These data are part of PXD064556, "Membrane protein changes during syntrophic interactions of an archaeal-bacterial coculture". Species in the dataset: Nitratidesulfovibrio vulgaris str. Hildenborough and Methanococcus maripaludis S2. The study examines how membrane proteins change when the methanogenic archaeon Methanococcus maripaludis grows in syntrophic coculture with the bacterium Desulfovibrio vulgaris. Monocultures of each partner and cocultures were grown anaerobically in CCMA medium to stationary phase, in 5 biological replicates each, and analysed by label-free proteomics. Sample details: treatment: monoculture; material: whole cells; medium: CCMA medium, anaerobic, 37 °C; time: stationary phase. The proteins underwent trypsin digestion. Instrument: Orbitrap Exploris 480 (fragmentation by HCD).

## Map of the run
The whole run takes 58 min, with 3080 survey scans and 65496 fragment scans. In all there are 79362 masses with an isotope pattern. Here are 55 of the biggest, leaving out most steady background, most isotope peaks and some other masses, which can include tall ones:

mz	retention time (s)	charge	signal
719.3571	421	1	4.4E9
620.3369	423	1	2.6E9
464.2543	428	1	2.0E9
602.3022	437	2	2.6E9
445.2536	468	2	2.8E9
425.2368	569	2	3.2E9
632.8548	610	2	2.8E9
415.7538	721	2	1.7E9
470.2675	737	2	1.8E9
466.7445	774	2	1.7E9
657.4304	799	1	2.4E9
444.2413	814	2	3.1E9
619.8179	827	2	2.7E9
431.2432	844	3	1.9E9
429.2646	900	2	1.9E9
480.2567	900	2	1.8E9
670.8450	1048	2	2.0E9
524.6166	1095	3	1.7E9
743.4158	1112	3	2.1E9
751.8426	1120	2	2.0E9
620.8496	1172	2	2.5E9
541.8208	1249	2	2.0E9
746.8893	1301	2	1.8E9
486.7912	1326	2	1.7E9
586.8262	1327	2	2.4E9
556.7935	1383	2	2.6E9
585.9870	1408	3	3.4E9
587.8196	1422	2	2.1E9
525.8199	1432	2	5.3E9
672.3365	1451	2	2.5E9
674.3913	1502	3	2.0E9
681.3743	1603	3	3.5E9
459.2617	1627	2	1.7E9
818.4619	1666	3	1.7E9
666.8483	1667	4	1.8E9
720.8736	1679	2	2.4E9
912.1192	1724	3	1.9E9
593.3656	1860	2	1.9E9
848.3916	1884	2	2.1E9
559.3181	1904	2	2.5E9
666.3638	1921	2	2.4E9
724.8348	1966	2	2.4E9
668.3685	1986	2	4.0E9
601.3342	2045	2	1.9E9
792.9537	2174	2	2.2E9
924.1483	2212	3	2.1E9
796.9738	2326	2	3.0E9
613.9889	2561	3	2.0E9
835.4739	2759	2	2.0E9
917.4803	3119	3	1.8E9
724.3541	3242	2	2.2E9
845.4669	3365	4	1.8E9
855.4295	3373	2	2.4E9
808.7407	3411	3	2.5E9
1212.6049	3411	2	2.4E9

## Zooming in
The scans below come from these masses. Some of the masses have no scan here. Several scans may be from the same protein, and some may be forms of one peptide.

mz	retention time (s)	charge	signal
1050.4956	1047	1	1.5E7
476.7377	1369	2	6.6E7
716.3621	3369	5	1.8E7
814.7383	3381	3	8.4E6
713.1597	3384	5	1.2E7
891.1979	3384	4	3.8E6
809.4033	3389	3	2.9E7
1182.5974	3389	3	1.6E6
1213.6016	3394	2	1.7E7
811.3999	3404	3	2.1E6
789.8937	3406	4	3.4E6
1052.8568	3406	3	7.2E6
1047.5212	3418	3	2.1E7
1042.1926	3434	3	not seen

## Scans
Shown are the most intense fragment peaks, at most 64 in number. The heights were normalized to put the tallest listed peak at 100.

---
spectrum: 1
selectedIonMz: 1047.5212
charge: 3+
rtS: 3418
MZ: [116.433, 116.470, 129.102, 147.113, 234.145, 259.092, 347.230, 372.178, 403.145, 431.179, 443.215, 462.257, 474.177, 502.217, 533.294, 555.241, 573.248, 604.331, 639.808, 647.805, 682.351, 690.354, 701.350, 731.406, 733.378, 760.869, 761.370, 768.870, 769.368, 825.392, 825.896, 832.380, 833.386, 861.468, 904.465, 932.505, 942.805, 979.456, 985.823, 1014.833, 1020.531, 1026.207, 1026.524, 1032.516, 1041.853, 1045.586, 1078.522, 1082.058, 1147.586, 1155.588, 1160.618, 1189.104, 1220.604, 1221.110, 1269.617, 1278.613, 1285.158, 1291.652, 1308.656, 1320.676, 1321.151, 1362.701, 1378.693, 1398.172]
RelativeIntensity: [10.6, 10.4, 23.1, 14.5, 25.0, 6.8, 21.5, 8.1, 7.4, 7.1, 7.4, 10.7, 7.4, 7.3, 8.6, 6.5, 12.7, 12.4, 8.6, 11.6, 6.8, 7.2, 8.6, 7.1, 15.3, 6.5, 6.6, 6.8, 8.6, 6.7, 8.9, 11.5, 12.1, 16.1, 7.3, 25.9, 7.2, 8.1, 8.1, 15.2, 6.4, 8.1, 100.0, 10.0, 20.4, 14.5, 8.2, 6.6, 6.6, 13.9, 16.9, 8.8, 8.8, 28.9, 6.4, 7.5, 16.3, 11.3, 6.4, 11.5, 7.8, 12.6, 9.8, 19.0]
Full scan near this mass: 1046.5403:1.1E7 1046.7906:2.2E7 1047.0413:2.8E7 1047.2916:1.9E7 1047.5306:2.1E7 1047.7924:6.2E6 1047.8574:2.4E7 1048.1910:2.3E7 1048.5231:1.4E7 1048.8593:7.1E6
Peak assignments: y1 at 147.113; y2 at 234.145; y3 at 347.230; y4 at 462.257; y5 at 533.294; y6 at 604.331; y7 at 733.378; y8 at 861.468; y9 at 932.505; y10 at 1045.586; y11 at 1160.618; y13 at 1378.693; y22^2+ at 1220.604; b4 at 431.179; b5 at 502.217; b6 at 573.248; b7 at 701.350; b8 at 832.380; b9 at 979.456; b10 at 1078.522; b12 at 1278.613; b12^2+ at 639.808; b14^2+ at 760.869; b15^2+ at 825.392; y1-H2O at 129.102; b6-H2O at 555.241; parent-NH3^3+ at 1041.853; internal-EE at 259.092; internal-LEE at 372.178; internal-SEDA at 403.145; internal-EALE at 443.215; b14^2+ isotope at 761.370; b15^2+ isotope at 825.896; b8 isotope at 833.386
Interpretation: VSEDAAKMFVEALEEIAM(+15.99)DIAKEAADLSK
Confidence in the match: 0.99

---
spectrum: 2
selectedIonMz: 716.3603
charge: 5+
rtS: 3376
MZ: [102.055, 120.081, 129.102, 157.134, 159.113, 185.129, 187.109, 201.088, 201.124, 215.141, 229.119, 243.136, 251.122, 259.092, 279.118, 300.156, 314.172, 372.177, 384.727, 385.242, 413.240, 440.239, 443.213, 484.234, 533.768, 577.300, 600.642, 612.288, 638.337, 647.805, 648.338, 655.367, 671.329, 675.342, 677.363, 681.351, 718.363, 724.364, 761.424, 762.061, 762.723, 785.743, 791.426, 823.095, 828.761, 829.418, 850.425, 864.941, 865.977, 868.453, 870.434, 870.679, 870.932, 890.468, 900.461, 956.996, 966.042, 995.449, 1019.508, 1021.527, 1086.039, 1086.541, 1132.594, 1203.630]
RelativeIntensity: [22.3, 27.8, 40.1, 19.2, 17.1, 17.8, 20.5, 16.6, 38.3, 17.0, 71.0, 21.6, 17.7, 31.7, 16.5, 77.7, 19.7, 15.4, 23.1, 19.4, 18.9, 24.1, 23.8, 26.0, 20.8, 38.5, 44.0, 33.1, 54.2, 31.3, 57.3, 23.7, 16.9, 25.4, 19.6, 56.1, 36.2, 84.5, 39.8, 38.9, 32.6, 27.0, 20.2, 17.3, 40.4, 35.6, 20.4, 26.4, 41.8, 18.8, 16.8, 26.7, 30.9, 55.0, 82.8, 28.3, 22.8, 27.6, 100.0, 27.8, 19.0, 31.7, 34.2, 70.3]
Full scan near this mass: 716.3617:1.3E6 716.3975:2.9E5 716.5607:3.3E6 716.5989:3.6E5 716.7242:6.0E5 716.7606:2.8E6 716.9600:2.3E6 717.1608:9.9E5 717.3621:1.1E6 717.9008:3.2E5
Peak assignments: y4 at 440.239; y6 at 655.367; y7^2+ at 384.727; y13^2+ at 677.363; y15^2+ at 791.426; y16^2+ at 864.941; y17^2+ at 900.461; y17^3+ at 600.642; y18^2+ at 956.996; y18^3+ at 638.337; y19^2+ at 1021.527; y19^3+ at 681.351; y20^2+ at 1086.039; y20^3+ at 724.364; y21^3+ at 762.061; y22^3+ at 785.743; y23^3+ at 828.761; b2 at 187.109; b9 at 995.449; b11^2+ at 612.288; b12^2+ at 647.805; a2 at 159.113; internal-VEA at 300.156; internal-EAL at 314.172; internal-LEE at 372.177; internal-VEAL at 413.240; internal-EALE at 443.213; Imm-E at 102.055; Imm-F at 120.081; y20^2+ isotope at 1086.541
Interpretation: VSEDAAKM(+15.99)FVEALEEIAM(+15.99)DIAKEAADLSKHAGR
Confidence in the match: 0.90

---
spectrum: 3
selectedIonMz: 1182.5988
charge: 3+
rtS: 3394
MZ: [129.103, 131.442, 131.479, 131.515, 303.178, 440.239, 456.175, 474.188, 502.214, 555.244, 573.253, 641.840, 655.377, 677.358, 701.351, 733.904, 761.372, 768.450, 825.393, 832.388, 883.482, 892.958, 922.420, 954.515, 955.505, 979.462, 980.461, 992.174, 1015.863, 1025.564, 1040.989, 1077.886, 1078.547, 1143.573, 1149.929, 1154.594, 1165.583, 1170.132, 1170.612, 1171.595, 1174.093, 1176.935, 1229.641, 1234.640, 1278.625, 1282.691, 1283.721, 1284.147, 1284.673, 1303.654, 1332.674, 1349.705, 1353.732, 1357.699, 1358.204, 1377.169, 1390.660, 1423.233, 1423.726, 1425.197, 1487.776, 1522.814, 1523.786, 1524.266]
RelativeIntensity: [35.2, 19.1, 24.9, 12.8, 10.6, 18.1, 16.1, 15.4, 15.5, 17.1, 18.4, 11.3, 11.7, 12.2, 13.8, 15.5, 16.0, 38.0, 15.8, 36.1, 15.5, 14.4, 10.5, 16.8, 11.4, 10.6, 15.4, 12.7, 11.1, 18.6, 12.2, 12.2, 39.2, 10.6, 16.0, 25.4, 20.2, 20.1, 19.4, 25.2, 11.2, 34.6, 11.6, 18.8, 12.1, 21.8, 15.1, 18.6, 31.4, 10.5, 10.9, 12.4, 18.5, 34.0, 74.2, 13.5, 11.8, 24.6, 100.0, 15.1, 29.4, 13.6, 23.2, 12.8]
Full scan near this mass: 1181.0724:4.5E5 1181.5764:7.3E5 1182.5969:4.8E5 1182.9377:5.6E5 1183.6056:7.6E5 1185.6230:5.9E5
Relative to scan 1, the neutral mass is about 405.23 Da heavier. Shared peaks include that scan's b5, b6, b7, b8, b9, b12 and b15^2+. Shifted by that mass, divided by the ion's charge: scan 1's y22^2+ to 1423.233 (y26^2+ here).
Peak assignments: y3 at 303.178; y4 at 440.239; y7 at 768.450; y8 at 883.482; y9 at 954.515; y10 at 1025.564; y11 at 1154.594; y12 at 1282.691; y12^2+ at 641.840; y13 at 1353.732; y13^2+ at 677.358; y14^2+ at 733.904; y23^2+ at 1234.640; y24^2+ at 1284.147; y25^2+ at 1357.699; y26^2+ at 1423.233; b5 at 502.214; b6 at 573.253; b7 at 701.351; b8 at 832.388; b9 at 979.462; b12 at 1278.625; b15^2+ at 825.393; b6-H2O at 555.244; parent-NH3^3+ at 1176.935; y25^2+ isotope at 1358.204
Interpretation: VSEDAAKMFVEALEEIAMDIAKEAADLSKHAGR
Confidence in the match: 0.99

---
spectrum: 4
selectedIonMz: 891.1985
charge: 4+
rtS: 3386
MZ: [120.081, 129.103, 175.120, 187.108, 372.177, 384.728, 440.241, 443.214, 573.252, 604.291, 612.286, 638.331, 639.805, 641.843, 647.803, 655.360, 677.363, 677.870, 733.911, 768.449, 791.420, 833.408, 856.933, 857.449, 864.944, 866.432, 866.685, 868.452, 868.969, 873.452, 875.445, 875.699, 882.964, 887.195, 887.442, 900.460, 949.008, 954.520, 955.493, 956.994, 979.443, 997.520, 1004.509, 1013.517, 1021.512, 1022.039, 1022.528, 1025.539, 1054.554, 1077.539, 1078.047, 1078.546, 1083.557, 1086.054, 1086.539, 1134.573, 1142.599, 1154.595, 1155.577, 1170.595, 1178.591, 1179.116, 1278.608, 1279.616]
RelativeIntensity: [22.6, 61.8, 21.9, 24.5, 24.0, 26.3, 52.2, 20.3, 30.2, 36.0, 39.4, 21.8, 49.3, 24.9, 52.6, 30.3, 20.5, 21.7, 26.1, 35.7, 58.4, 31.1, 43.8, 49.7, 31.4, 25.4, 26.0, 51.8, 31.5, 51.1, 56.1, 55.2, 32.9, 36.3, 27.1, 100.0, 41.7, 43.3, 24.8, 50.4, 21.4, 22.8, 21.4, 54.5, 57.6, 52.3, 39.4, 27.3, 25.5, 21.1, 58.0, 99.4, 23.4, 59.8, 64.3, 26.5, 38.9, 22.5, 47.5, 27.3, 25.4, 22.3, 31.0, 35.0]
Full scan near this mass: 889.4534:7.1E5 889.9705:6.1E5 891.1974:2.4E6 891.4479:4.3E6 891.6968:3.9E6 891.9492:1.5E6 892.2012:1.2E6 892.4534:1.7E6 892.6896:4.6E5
Relative to scan 2, the neutral mass is about 16.00 Da lighter. The peaks in common include that scan's y13^2+, y15^2+, y16^2+, y17^2+, y18^2+, y18^3+, y19^2+ and y20^2+. Moved by the same mass, divided by the ion's charge: that scan's b9 to 979.443, b11^2+ to 604.291, b12^2+ to 639.805.
Peak assignments: y1 at 175.120; y4 at 440.241; y6 at 655.360; y7 at 768.449; y7^2+ at 384.728; y9 at 954.520; y10 at 1025.539; y11 at 1154.595; y12^2+ at 641.843; y13^2+ at 677.363; y14^2+ at 733.911; y15^2+ at 791.420; y16^2+ at 864.944; y17^2+ at 900.460; y18^2+ at 956.994; y18^3+ at 638.331; y19^2+ at 1021.512; y20^2+ at 1086.054; y21^2+ at 1142.599; b2 at 187.108; b6 at 573.252; b9 at 979.443; b11^2+ at 604.291; b12 at 1278.608; b12^2+ at 639.805; y8-NH3 at 866.432; y20-NH3^2+ at 1077.539; internal-LEE at 372.177; internal-EALE at 443.214; Imm-F at 120.081; y13^2+ isotope at 677.870; b12 isotope at 1279.616
Interpretation: VSEDAAKMFVEALEEIAM(+15.99)DIAKEAADLSKHAGR
Confidence in the match: 0.98

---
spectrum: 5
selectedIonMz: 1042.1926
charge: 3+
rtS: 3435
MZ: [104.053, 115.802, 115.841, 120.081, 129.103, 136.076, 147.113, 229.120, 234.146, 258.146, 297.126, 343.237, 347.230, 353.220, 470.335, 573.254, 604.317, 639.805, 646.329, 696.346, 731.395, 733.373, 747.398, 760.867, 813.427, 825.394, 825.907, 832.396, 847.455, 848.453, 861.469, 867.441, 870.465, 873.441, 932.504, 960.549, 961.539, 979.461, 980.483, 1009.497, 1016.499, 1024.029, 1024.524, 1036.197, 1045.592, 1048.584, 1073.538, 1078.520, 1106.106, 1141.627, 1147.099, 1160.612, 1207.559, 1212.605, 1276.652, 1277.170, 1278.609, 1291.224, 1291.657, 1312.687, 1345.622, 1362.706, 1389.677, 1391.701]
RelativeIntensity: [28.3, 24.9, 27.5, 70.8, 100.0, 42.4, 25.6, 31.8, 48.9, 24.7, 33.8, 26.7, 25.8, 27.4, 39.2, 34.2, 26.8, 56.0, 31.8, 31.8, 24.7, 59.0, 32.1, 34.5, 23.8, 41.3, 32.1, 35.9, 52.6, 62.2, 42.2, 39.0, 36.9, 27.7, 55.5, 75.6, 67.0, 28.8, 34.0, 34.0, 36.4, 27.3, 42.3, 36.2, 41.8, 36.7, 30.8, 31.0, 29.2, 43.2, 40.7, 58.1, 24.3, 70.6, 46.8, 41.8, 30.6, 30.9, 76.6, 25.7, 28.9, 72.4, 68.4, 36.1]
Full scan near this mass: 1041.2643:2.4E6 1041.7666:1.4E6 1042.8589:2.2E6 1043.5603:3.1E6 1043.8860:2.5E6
Compared with scan 1, the neutral mass is about 15.99 Da lighter. Recurring here: scan 1's y1, y2, y3, y7, y8, y9, y10 and y11. Shifted by that mass, divided by the ion's charge: that scan's y13 to 1362.706, y22^2+ to 1212.605.
Peak assignments: y1 at 147.113; y2 at 234.146; y3 at 347.230; y7 at 733.373; y8 at 861.469; y9 at 932.504; y10 at 1045.592; y11 at 1160.612; y12 at 1291.657; y12^2+ at 646.329; y13 at 1362.706; y16^2+ at 867.441; y19^2+ at 1024.029; y20^2+ at 1073.538; y21^2+ at 1147.099; y22^2+ at 1212.605; y23^2+ at 1276.652; b6 at 573.254; b8 at 832.396; b9 at 979.461; b10 at 1078.520; b11 at 1207.559; b12 at 1278.609; b12^2+ at 639.805; b13 at 1391.701; b13^2+ at 696.346; b14^2+ at 760.867; b15^2+ at 825.394; b26^2+ at 1389.677; y1-H2O at 129.103; y5-H2O^2+ at 258.146; parent-H2O^3+ at 1036.197; internal-VE at 229.120; Imm-M at 104.053; Imm-F at 120.081; y19^2+ isotope at 1024.524
Interpretation: VSEDAAKMFVEALEEIAMDIAKEAADLSK
Confidence in the match: 0.99

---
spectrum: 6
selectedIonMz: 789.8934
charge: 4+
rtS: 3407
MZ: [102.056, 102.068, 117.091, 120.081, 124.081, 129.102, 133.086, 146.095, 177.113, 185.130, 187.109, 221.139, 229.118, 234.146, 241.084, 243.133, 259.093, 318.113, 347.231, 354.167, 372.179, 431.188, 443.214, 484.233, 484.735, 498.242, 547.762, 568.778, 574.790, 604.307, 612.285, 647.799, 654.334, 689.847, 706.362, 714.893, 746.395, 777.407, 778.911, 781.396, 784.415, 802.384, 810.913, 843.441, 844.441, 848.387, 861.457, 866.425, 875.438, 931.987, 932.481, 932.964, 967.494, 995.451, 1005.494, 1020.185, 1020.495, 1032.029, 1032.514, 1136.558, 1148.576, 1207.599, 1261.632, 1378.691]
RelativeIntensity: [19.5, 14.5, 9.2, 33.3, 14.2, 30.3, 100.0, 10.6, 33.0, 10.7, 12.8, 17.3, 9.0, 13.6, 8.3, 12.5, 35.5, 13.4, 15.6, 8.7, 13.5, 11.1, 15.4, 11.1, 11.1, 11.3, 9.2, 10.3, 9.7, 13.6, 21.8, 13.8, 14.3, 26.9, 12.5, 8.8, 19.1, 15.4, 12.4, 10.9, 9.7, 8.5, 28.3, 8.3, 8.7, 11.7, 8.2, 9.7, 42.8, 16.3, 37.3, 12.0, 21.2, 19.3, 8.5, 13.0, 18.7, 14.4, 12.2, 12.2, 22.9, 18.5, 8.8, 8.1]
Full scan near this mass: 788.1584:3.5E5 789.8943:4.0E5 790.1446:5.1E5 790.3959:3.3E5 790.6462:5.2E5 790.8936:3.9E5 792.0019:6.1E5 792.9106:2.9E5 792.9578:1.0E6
Relative to scan 1, the neutral mass is about 16.00 Da heavier. Shared peaks include that scan's y2, y3, y8 and y13. Moved by the same mass, divided by the ion's charge: that scan's b8 to 848.387, b9 to 995.451, b12^2+ to 647.799.
Peak assignments: y2 at 234.146; y3 at 347.231; y8 at 861.457; y12^2+ at 654.334; y13 at 1378.691; y13^2+ at 689.847; y14^2+ at 746.395; y15^2+ at 810.913; y16^2+ at 875.438; y17^2+ at 931.987; y18^2+ at 967.494; y19^2+ at 1032.029; b2 at 187.109; b8 at 848.387; b9 at 995.451; b10^2+ at 547.762; b11^2+ at 612.285; b12^2+ at 647.799; y1-H2O at 129.102; y8-NH3 at 844.441; y15-CH4SO^2+ at 778.911; y16-CH4SO^2+ at 843.441; y16-H2O^2+ at 866.425; internal-LEE-H2O at 354.167; internal-LEE at 372.179; internal-EALE at 443.214; Imm-E at 102.056; Imm-F at 120.081
Interpretation: VSEDAAKM(+15.99)FVEALEEIAM(+15.99)DIAKEAADLSK
Confidence in the match: 0.99

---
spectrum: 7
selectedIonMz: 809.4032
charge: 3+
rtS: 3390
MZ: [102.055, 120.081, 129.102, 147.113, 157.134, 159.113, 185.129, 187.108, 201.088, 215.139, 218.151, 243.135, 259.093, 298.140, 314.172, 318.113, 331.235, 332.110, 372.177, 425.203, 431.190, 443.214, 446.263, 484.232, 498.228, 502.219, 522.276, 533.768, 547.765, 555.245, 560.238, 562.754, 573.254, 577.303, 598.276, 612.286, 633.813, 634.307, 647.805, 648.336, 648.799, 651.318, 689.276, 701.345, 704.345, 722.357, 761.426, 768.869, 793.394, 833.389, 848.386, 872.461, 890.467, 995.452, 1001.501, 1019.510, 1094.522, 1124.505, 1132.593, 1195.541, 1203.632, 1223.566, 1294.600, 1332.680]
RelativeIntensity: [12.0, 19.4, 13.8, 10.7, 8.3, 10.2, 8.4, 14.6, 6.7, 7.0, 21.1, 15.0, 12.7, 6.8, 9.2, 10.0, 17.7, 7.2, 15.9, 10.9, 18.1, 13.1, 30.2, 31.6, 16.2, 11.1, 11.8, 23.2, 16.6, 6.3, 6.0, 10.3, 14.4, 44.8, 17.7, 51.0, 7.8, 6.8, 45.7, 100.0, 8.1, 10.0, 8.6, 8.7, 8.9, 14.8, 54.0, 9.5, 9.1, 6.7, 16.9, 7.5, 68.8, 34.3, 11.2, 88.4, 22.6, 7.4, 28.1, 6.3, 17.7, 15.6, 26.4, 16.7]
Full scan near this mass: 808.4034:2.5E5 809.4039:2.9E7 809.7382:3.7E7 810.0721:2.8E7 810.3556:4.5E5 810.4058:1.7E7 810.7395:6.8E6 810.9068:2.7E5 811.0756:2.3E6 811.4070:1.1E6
Against scan 1, the neutral mass is about 714.35 Da lighter. Shared peaks include that scan's b5, b6, b7 and y1. Moved by the same mass: scan 1's y9 to 218.151 (y2 here), y10 to 331.235 (y3 here), y11 to 446.263 (y4 here).
Peak assignments: y1 at 147.113; y2 at 218.151; y3 at 331.235; y4 at 446.263; y5 at 577.303; y6 at 648.336; y7 at 761.426; y8 at 890.467; y9 at 1019.510; y10 at 1132.593; y11 at 1203.632; y12 at 1332.680; b2 at 187.108; b5 at 502.219; b6 at 573.254; b7 at 701.345; b8 at 848.386; b9 at 995.452; b9^2+ at 498.228; b10 at 1094.522; b10^2+ at 547.765; b11 at 1223.566; b11^2+ at 612.286; b12 at 1294.600; b12^2+ at 647.805; b13^2+ at 704.345; b14^2+ at 768.869; b15^2+ at 833.389; y1-H2O at 129.102; y8-H2O at 872.461; y9-H2O at 1001.501; b3-H2O at 298.140; b6-H2O at 555.245; a2 at 159.113; internal-AL-CO at 157.134; internal-AL at 185.129; internal-EA at 201.088; internal-LE-CO at 215.139; internal-LE at 243.135; internal-EE at 259.093; internal-EAL at 314.172; internal-AMD at 318.113; internal-SED at 332.110; internal-LEE at 372.177; internal-EALE at 443.214; internal-KM(+15.99)FV at 522.276; Imm-E at 102.055; Imm-F at 120.081
Interpretation: VSEDAAKM(+15.99)FVEALEEIAMDIAK
Confidence in the match: 0.99

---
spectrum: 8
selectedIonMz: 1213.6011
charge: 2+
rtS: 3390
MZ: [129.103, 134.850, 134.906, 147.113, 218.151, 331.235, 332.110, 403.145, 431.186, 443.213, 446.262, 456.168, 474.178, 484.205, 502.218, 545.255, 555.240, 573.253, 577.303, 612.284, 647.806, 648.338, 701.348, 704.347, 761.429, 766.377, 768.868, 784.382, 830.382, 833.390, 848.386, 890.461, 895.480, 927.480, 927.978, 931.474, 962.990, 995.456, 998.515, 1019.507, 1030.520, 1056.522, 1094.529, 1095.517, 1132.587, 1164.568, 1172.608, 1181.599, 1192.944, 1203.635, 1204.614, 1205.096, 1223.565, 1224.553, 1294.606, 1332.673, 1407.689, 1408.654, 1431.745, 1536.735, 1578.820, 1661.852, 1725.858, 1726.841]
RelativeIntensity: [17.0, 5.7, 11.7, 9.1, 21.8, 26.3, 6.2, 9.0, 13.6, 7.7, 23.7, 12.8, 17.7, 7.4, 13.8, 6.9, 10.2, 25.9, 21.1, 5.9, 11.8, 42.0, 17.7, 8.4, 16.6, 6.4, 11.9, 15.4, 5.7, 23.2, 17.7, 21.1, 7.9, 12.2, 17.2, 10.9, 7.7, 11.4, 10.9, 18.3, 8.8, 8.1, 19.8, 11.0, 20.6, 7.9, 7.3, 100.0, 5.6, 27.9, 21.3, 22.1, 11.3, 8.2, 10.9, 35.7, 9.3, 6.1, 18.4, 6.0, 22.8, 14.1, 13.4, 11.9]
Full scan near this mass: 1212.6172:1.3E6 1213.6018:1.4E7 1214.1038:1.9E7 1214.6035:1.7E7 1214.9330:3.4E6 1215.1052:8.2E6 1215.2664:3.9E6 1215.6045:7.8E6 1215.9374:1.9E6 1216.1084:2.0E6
Same neutral mass as scan 7, at another charge and at about the same time. Shared peaks include scan 7's y5, y6, y7, y8, y9, y10, y11 and y12.
Peak assignments: y1 at 147.113; y2 at 218.151; y3 at 331.235; y4 at 446.262; y5 at 577.303; y6 at 648.338; y7 at 761.429; y8 at 890.461; y9 at 1019.507; y10 at 1132.587; y11 at 1203.635; y12 at 1332.673; y13 at 1431.745; y14 at 1578.820; y15 at 1725.858; y16^2+ at 927.480; y17^2+ at 962.990; y18^2+ at 998.515; b5 at 502.218; b6 at 573.253; b7 at 701.348; b8 at 848.386; b9 at 995.456; b10 at 1094.529; b11 at 1223.565; b11^2+ at 612.284; b12 at 1294.606; b12^2+ at 647.806; b13 at 1407.689; b13^2+ at 704.347; b14 at 1536.735; b14^2+ at 768.868; b15^2+ at 833.390; y1-H2O at 129.103; y15-CH4SO at 1661.852; y16-CH4SO^2+ at 895.480; b5-H2O at 484.205; b6-H2O at 555.240; b8-CH4SO at 784.382; b8-H2O at 830.382; b10-CH4SO at 1030.520; a6 at 545.255; parent-CH4SO^2+ at 1181.599; parent-NH3^2+ at 1205.096; internal-SED at 332.110; internal-SEDA at 403.145; internal-EALE at 443.213; y16^2+ isotope at 927.978
Interpretation: VSEDAAKM(+15.99)FVEALEEIAMDIAK
Confidence in the match: 0.99

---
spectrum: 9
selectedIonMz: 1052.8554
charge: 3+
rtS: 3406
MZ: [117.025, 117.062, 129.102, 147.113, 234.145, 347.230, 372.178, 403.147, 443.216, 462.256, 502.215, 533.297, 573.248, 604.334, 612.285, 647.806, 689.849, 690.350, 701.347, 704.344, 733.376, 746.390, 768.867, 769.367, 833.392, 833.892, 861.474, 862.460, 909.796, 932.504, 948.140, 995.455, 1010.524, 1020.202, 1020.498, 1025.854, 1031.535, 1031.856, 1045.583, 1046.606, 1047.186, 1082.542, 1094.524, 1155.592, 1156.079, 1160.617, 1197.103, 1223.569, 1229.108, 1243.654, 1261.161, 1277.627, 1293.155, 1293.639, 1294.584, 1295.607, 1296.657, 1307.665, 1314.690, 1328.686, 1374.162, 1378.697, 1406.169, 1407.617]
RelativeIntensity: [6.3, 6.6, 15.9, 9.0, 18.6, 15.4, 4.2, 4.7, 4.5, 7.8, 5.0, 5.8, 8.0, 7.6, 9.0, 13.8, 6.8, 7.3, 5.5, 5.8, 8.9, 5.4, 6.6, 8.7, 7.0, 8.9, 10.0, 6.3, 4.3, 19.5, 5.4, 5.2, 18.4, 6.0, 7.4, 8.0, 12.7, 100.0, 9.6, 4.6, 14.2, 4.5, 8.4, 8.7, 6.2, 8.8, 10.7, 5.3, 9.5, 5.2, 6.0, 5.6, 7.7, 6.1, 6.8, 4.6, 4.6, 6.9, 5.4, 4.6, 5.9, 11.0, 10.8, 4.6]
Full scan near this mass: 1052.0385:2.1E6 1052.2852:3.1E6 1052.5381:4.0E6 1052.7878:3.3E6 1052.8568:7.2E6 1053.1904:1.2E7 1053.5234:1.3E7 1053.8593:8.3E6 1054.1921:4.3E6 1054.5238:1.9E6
Same neutral mass as scan 6, in a different charge state and at about the same time. Recurring here: that scan's b11^2+, b12^2+, y2, y3, y8, y13, y13^2+ and y14^2+.
Peak assignments: y1 at 147.113; y2 at 234.145; y3 at 347.230; y4 at 462.256; y5 at 533.297; y6 at 604.334; y7 at 733.376; y8 at 861.474; y9 at 932.504; y10 at 1045.583; y11 at 1160.617; y12 at 1307.665; y13 at 1378.697; y13^2+ at 689.849; y14^2+ at 746.390; b5 at 502.215; b6 at 573.248; b7 at 701.347; b9 at 995.455; b10 at 1094.524; b11 at 1223.569; b11^2+ at 612.285; b12 at 1294.584; b12^2+ at 647.806; b13^2+ at 704.344; b14^2+ at 768.867; b15^2+ at 833.392; y1-H2O at 129.102; y12-CH4SO at 1243.654; y13-CH4SO at 1314.690; parent-NH3^3+ at 1047.186; internal-LEE at 372.178; internal-SEDA at 403.147; internal-EALE at 443.216; y13^2+ isotope at 690.350; b14^2+ isotope at 769.367; b15^2+ isotope at 833.892
Interpretation: VSEDAAKM(+15.99)FVEALEEIAM(+15.99)DIAKEAADLSK
Confidence in the match: 0.99

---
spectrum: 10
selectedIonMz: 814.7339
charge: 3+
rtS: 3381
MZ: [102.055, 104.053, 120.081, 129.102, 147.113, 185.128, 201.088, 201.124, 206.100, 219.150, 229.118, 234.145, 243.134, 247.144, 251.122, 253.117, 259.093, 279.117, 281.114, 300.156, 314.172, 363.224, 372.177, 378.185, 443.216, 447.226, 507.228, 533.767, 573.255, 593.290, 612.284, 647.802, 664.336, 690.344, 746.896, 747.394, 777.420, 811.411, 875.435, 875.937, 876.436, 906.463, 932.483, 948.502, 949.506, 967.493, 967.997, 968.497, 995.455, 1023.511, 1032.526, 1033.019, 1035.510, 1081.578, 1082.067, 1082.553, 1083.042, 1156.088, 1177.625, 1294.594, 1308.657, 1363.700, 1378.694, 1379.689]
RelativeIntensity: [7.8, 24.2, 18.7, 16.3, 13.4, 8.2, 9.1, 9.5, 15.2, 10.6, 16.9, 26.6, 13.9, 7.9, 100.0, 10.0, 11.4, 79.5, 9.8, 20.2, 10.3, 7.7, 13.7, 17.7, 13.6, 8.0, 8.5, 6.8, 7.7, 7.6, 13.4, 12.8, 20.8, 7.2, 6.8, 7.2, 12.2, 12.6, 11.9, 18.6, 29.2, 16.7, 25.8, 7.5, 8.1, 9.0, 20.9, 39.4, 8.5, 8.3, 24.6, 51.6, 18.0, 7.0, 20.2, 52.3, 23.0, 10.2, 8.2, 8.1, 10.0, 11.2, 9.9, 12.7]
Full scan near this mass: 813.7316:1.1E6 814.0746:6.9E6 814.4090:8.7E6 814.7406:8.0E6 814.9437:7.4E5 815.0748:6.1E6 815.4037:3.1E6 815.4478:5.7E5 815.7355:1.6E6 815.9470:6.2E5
Against scan 7, the neutral mass is about 15.99 Da heavier. Recurring here: that scan's b6, b9, b11^2+, b12, b12^2+ and y1. Shifted by that mass: scan 7's y5 to 593.290, y6 to 664.336, y7 to 777.420, y8 to 906.463, y9 to 1035.510.
Peak assignments: y1 at 147.113; y5 at 593.290; y6 at 664.336; y7 at 777.420; y8 at 906.463; y9 at 1035.510; b6 at 573.255; b9 at 995.455; b11^2+ at 612.284; b12 at 1294.594; b12^2+ at 647.802; y1-H2O at 129.102; y2-NH3 at 201.124; Imm-E at 102.055; Imm-M at 104.053; Imm-F at 120.081
Interpretation: VSEDAAKM(+15.99)FVEALEEIAM(+15.99)DIAK
Confidence in the match: 0.90

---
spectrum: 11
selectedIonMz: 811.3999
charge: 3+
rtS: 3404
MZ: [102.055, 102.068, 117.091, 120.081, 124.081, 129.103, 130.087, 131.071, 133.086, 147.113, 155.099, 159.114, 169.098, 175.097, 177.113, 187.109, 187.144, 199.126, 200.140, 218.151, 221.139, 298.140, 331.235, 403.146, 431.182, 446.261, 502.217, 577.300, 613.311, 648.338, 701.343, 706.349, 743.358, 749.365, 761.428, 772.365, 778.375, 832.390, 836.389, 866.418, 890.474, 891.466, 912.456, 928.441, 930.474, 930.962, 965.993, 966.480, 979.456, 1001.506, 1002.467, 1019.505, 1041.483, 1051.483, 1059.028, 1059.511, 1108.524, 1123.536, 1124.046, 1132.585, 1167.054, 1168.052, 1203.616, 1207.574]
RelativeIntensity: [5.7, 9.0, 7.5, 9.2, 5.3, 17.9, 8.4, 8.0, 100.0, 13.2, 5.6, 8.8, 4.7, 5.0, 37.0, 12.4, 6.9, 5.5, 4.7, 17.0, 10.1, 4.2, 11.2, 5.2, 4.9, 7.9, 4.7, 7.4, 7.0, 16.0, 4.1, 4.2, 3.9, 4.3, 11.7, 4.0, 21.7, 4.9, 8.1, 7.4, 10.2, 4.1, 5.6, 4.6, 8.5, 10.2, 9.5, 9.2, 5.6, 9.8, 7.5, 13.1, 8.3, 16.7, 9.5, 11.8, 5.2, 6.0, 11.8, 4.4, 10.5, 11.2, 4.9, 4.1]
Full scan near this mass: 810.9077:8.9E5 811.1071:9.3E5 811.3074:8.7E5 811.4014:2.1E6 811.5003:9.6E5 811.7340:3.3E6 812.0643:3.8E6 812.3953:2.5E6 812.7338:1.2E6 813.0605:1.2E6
Compared with scan 7, this peptide measures about 5.99 Da heavier. The peaks in common include that scan's y1, y2, y3, y4, y5, y6, y7 and y8. Shifted by that mass, divided by the ion's charge: scan 7's b15^2+ to 836.389.
Peak assignments: y1 at 147.113; y2 at 218.151; y3 at 331.235; y4 at 446.261; y5 at 577.300; y6 at 648.338; y7 at 761.428; y8 at 890.474; y9 at 1041.483; y11^2+ at 613.311; y15^2+ at 866.418; y16^2+ at 930.474; y17^2+ at 965.993; y18^2+ at 1001.506; y19^2+ at 1059.028; y19^3+ at 706.349; y20^2+ at 1123.536; y20^3+ at 749.365; y21^2+ at 1167.054; y21^3+ at 778.375; b2 at 187.109; b4 at 431.182; b5 at 502.217; b7 at 701.343; b8 at 832.390; b9 at 979.456; b11 at 1207.574; b15^2+ at 836.389; b17^2+ at 928.441; b19^2+ at 1051.483; y1-H2O at 129.103; y1-NH3 at 130.087; y2-H2O at 200.140; b2-H2O at 169.098; b3-H2O at 298.140; a2 at 159.114; internal-SEDA at 403.146; Imm-E at 102.055; Imm-F at 120.081; y20^2+ isotope at 1124.046
Interpretation: VSEDAAKMFVEALEEIAMDIAK with a sodium ion in place of a proton (+21.982 Da) (unlocalised)
Confidence in the match: 0.90

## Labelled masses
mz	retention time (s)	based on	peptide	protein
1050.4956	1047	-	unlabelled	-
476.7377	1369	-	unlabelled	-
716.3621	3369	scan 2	VSEDAAKM(+15.99)FVEALEEIAM(+15.99)DIAKEAADLSKHAGR	HMmA
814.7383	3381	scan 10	VSEDAAKM(+15.99)FVEALEEIAM(+15.99)DIAK	HMmA
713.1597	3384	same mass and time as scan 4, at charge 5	VSEDAAKMFVEALEEIAM(+15.99)DIAKEAADLSKHAGR	HMmA
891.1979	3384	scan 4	VSEDAAKMFVEALEEIAM(+15.99)DIAKEAADLSKHAGR	HMmA
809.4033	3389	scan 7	VSEDAAKM(+15.99)FVEALEEIAMDIAK	HMmA
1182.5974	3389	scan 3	VSEDAAKMFVEALEEIAMDIAKEAADLSKHAGR	HMmA
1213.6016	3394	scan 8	VSEDAAKM(+15.99)FVEALEEIAMDIAK	HMmA
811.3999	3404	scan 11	VSEDAAKMFVEALEEIAMDIAK + a sodium ion in place of a proton (+21.982 Da) (site open)	HMmA
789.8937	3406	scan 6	VSEDAAKM(+15.99)FVEALEEIAM(+15.99)DIAKEAADLSK	HMmA
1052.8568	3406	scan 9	VSEDAAKM(+15.99)FVEALEEIAM(+15.99)DIAKEAADLSK	HMmA
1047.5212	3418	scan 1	VSEDAAKMFVEALEEIAM(+15.99)DIAKEAADLSK	HMmA
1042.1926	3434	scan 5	VSEDAAKMFVEALEEIAMDIAKEAADLSK	HMmA

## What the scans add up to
- Scans 1, 2, 3, 4, 5, 6, 7, 8, 9, 10 and 11: 3 peptides of Archaeal histone A (HMmA, Q6M085). These scans cover residues 21-53 of its 67 residues.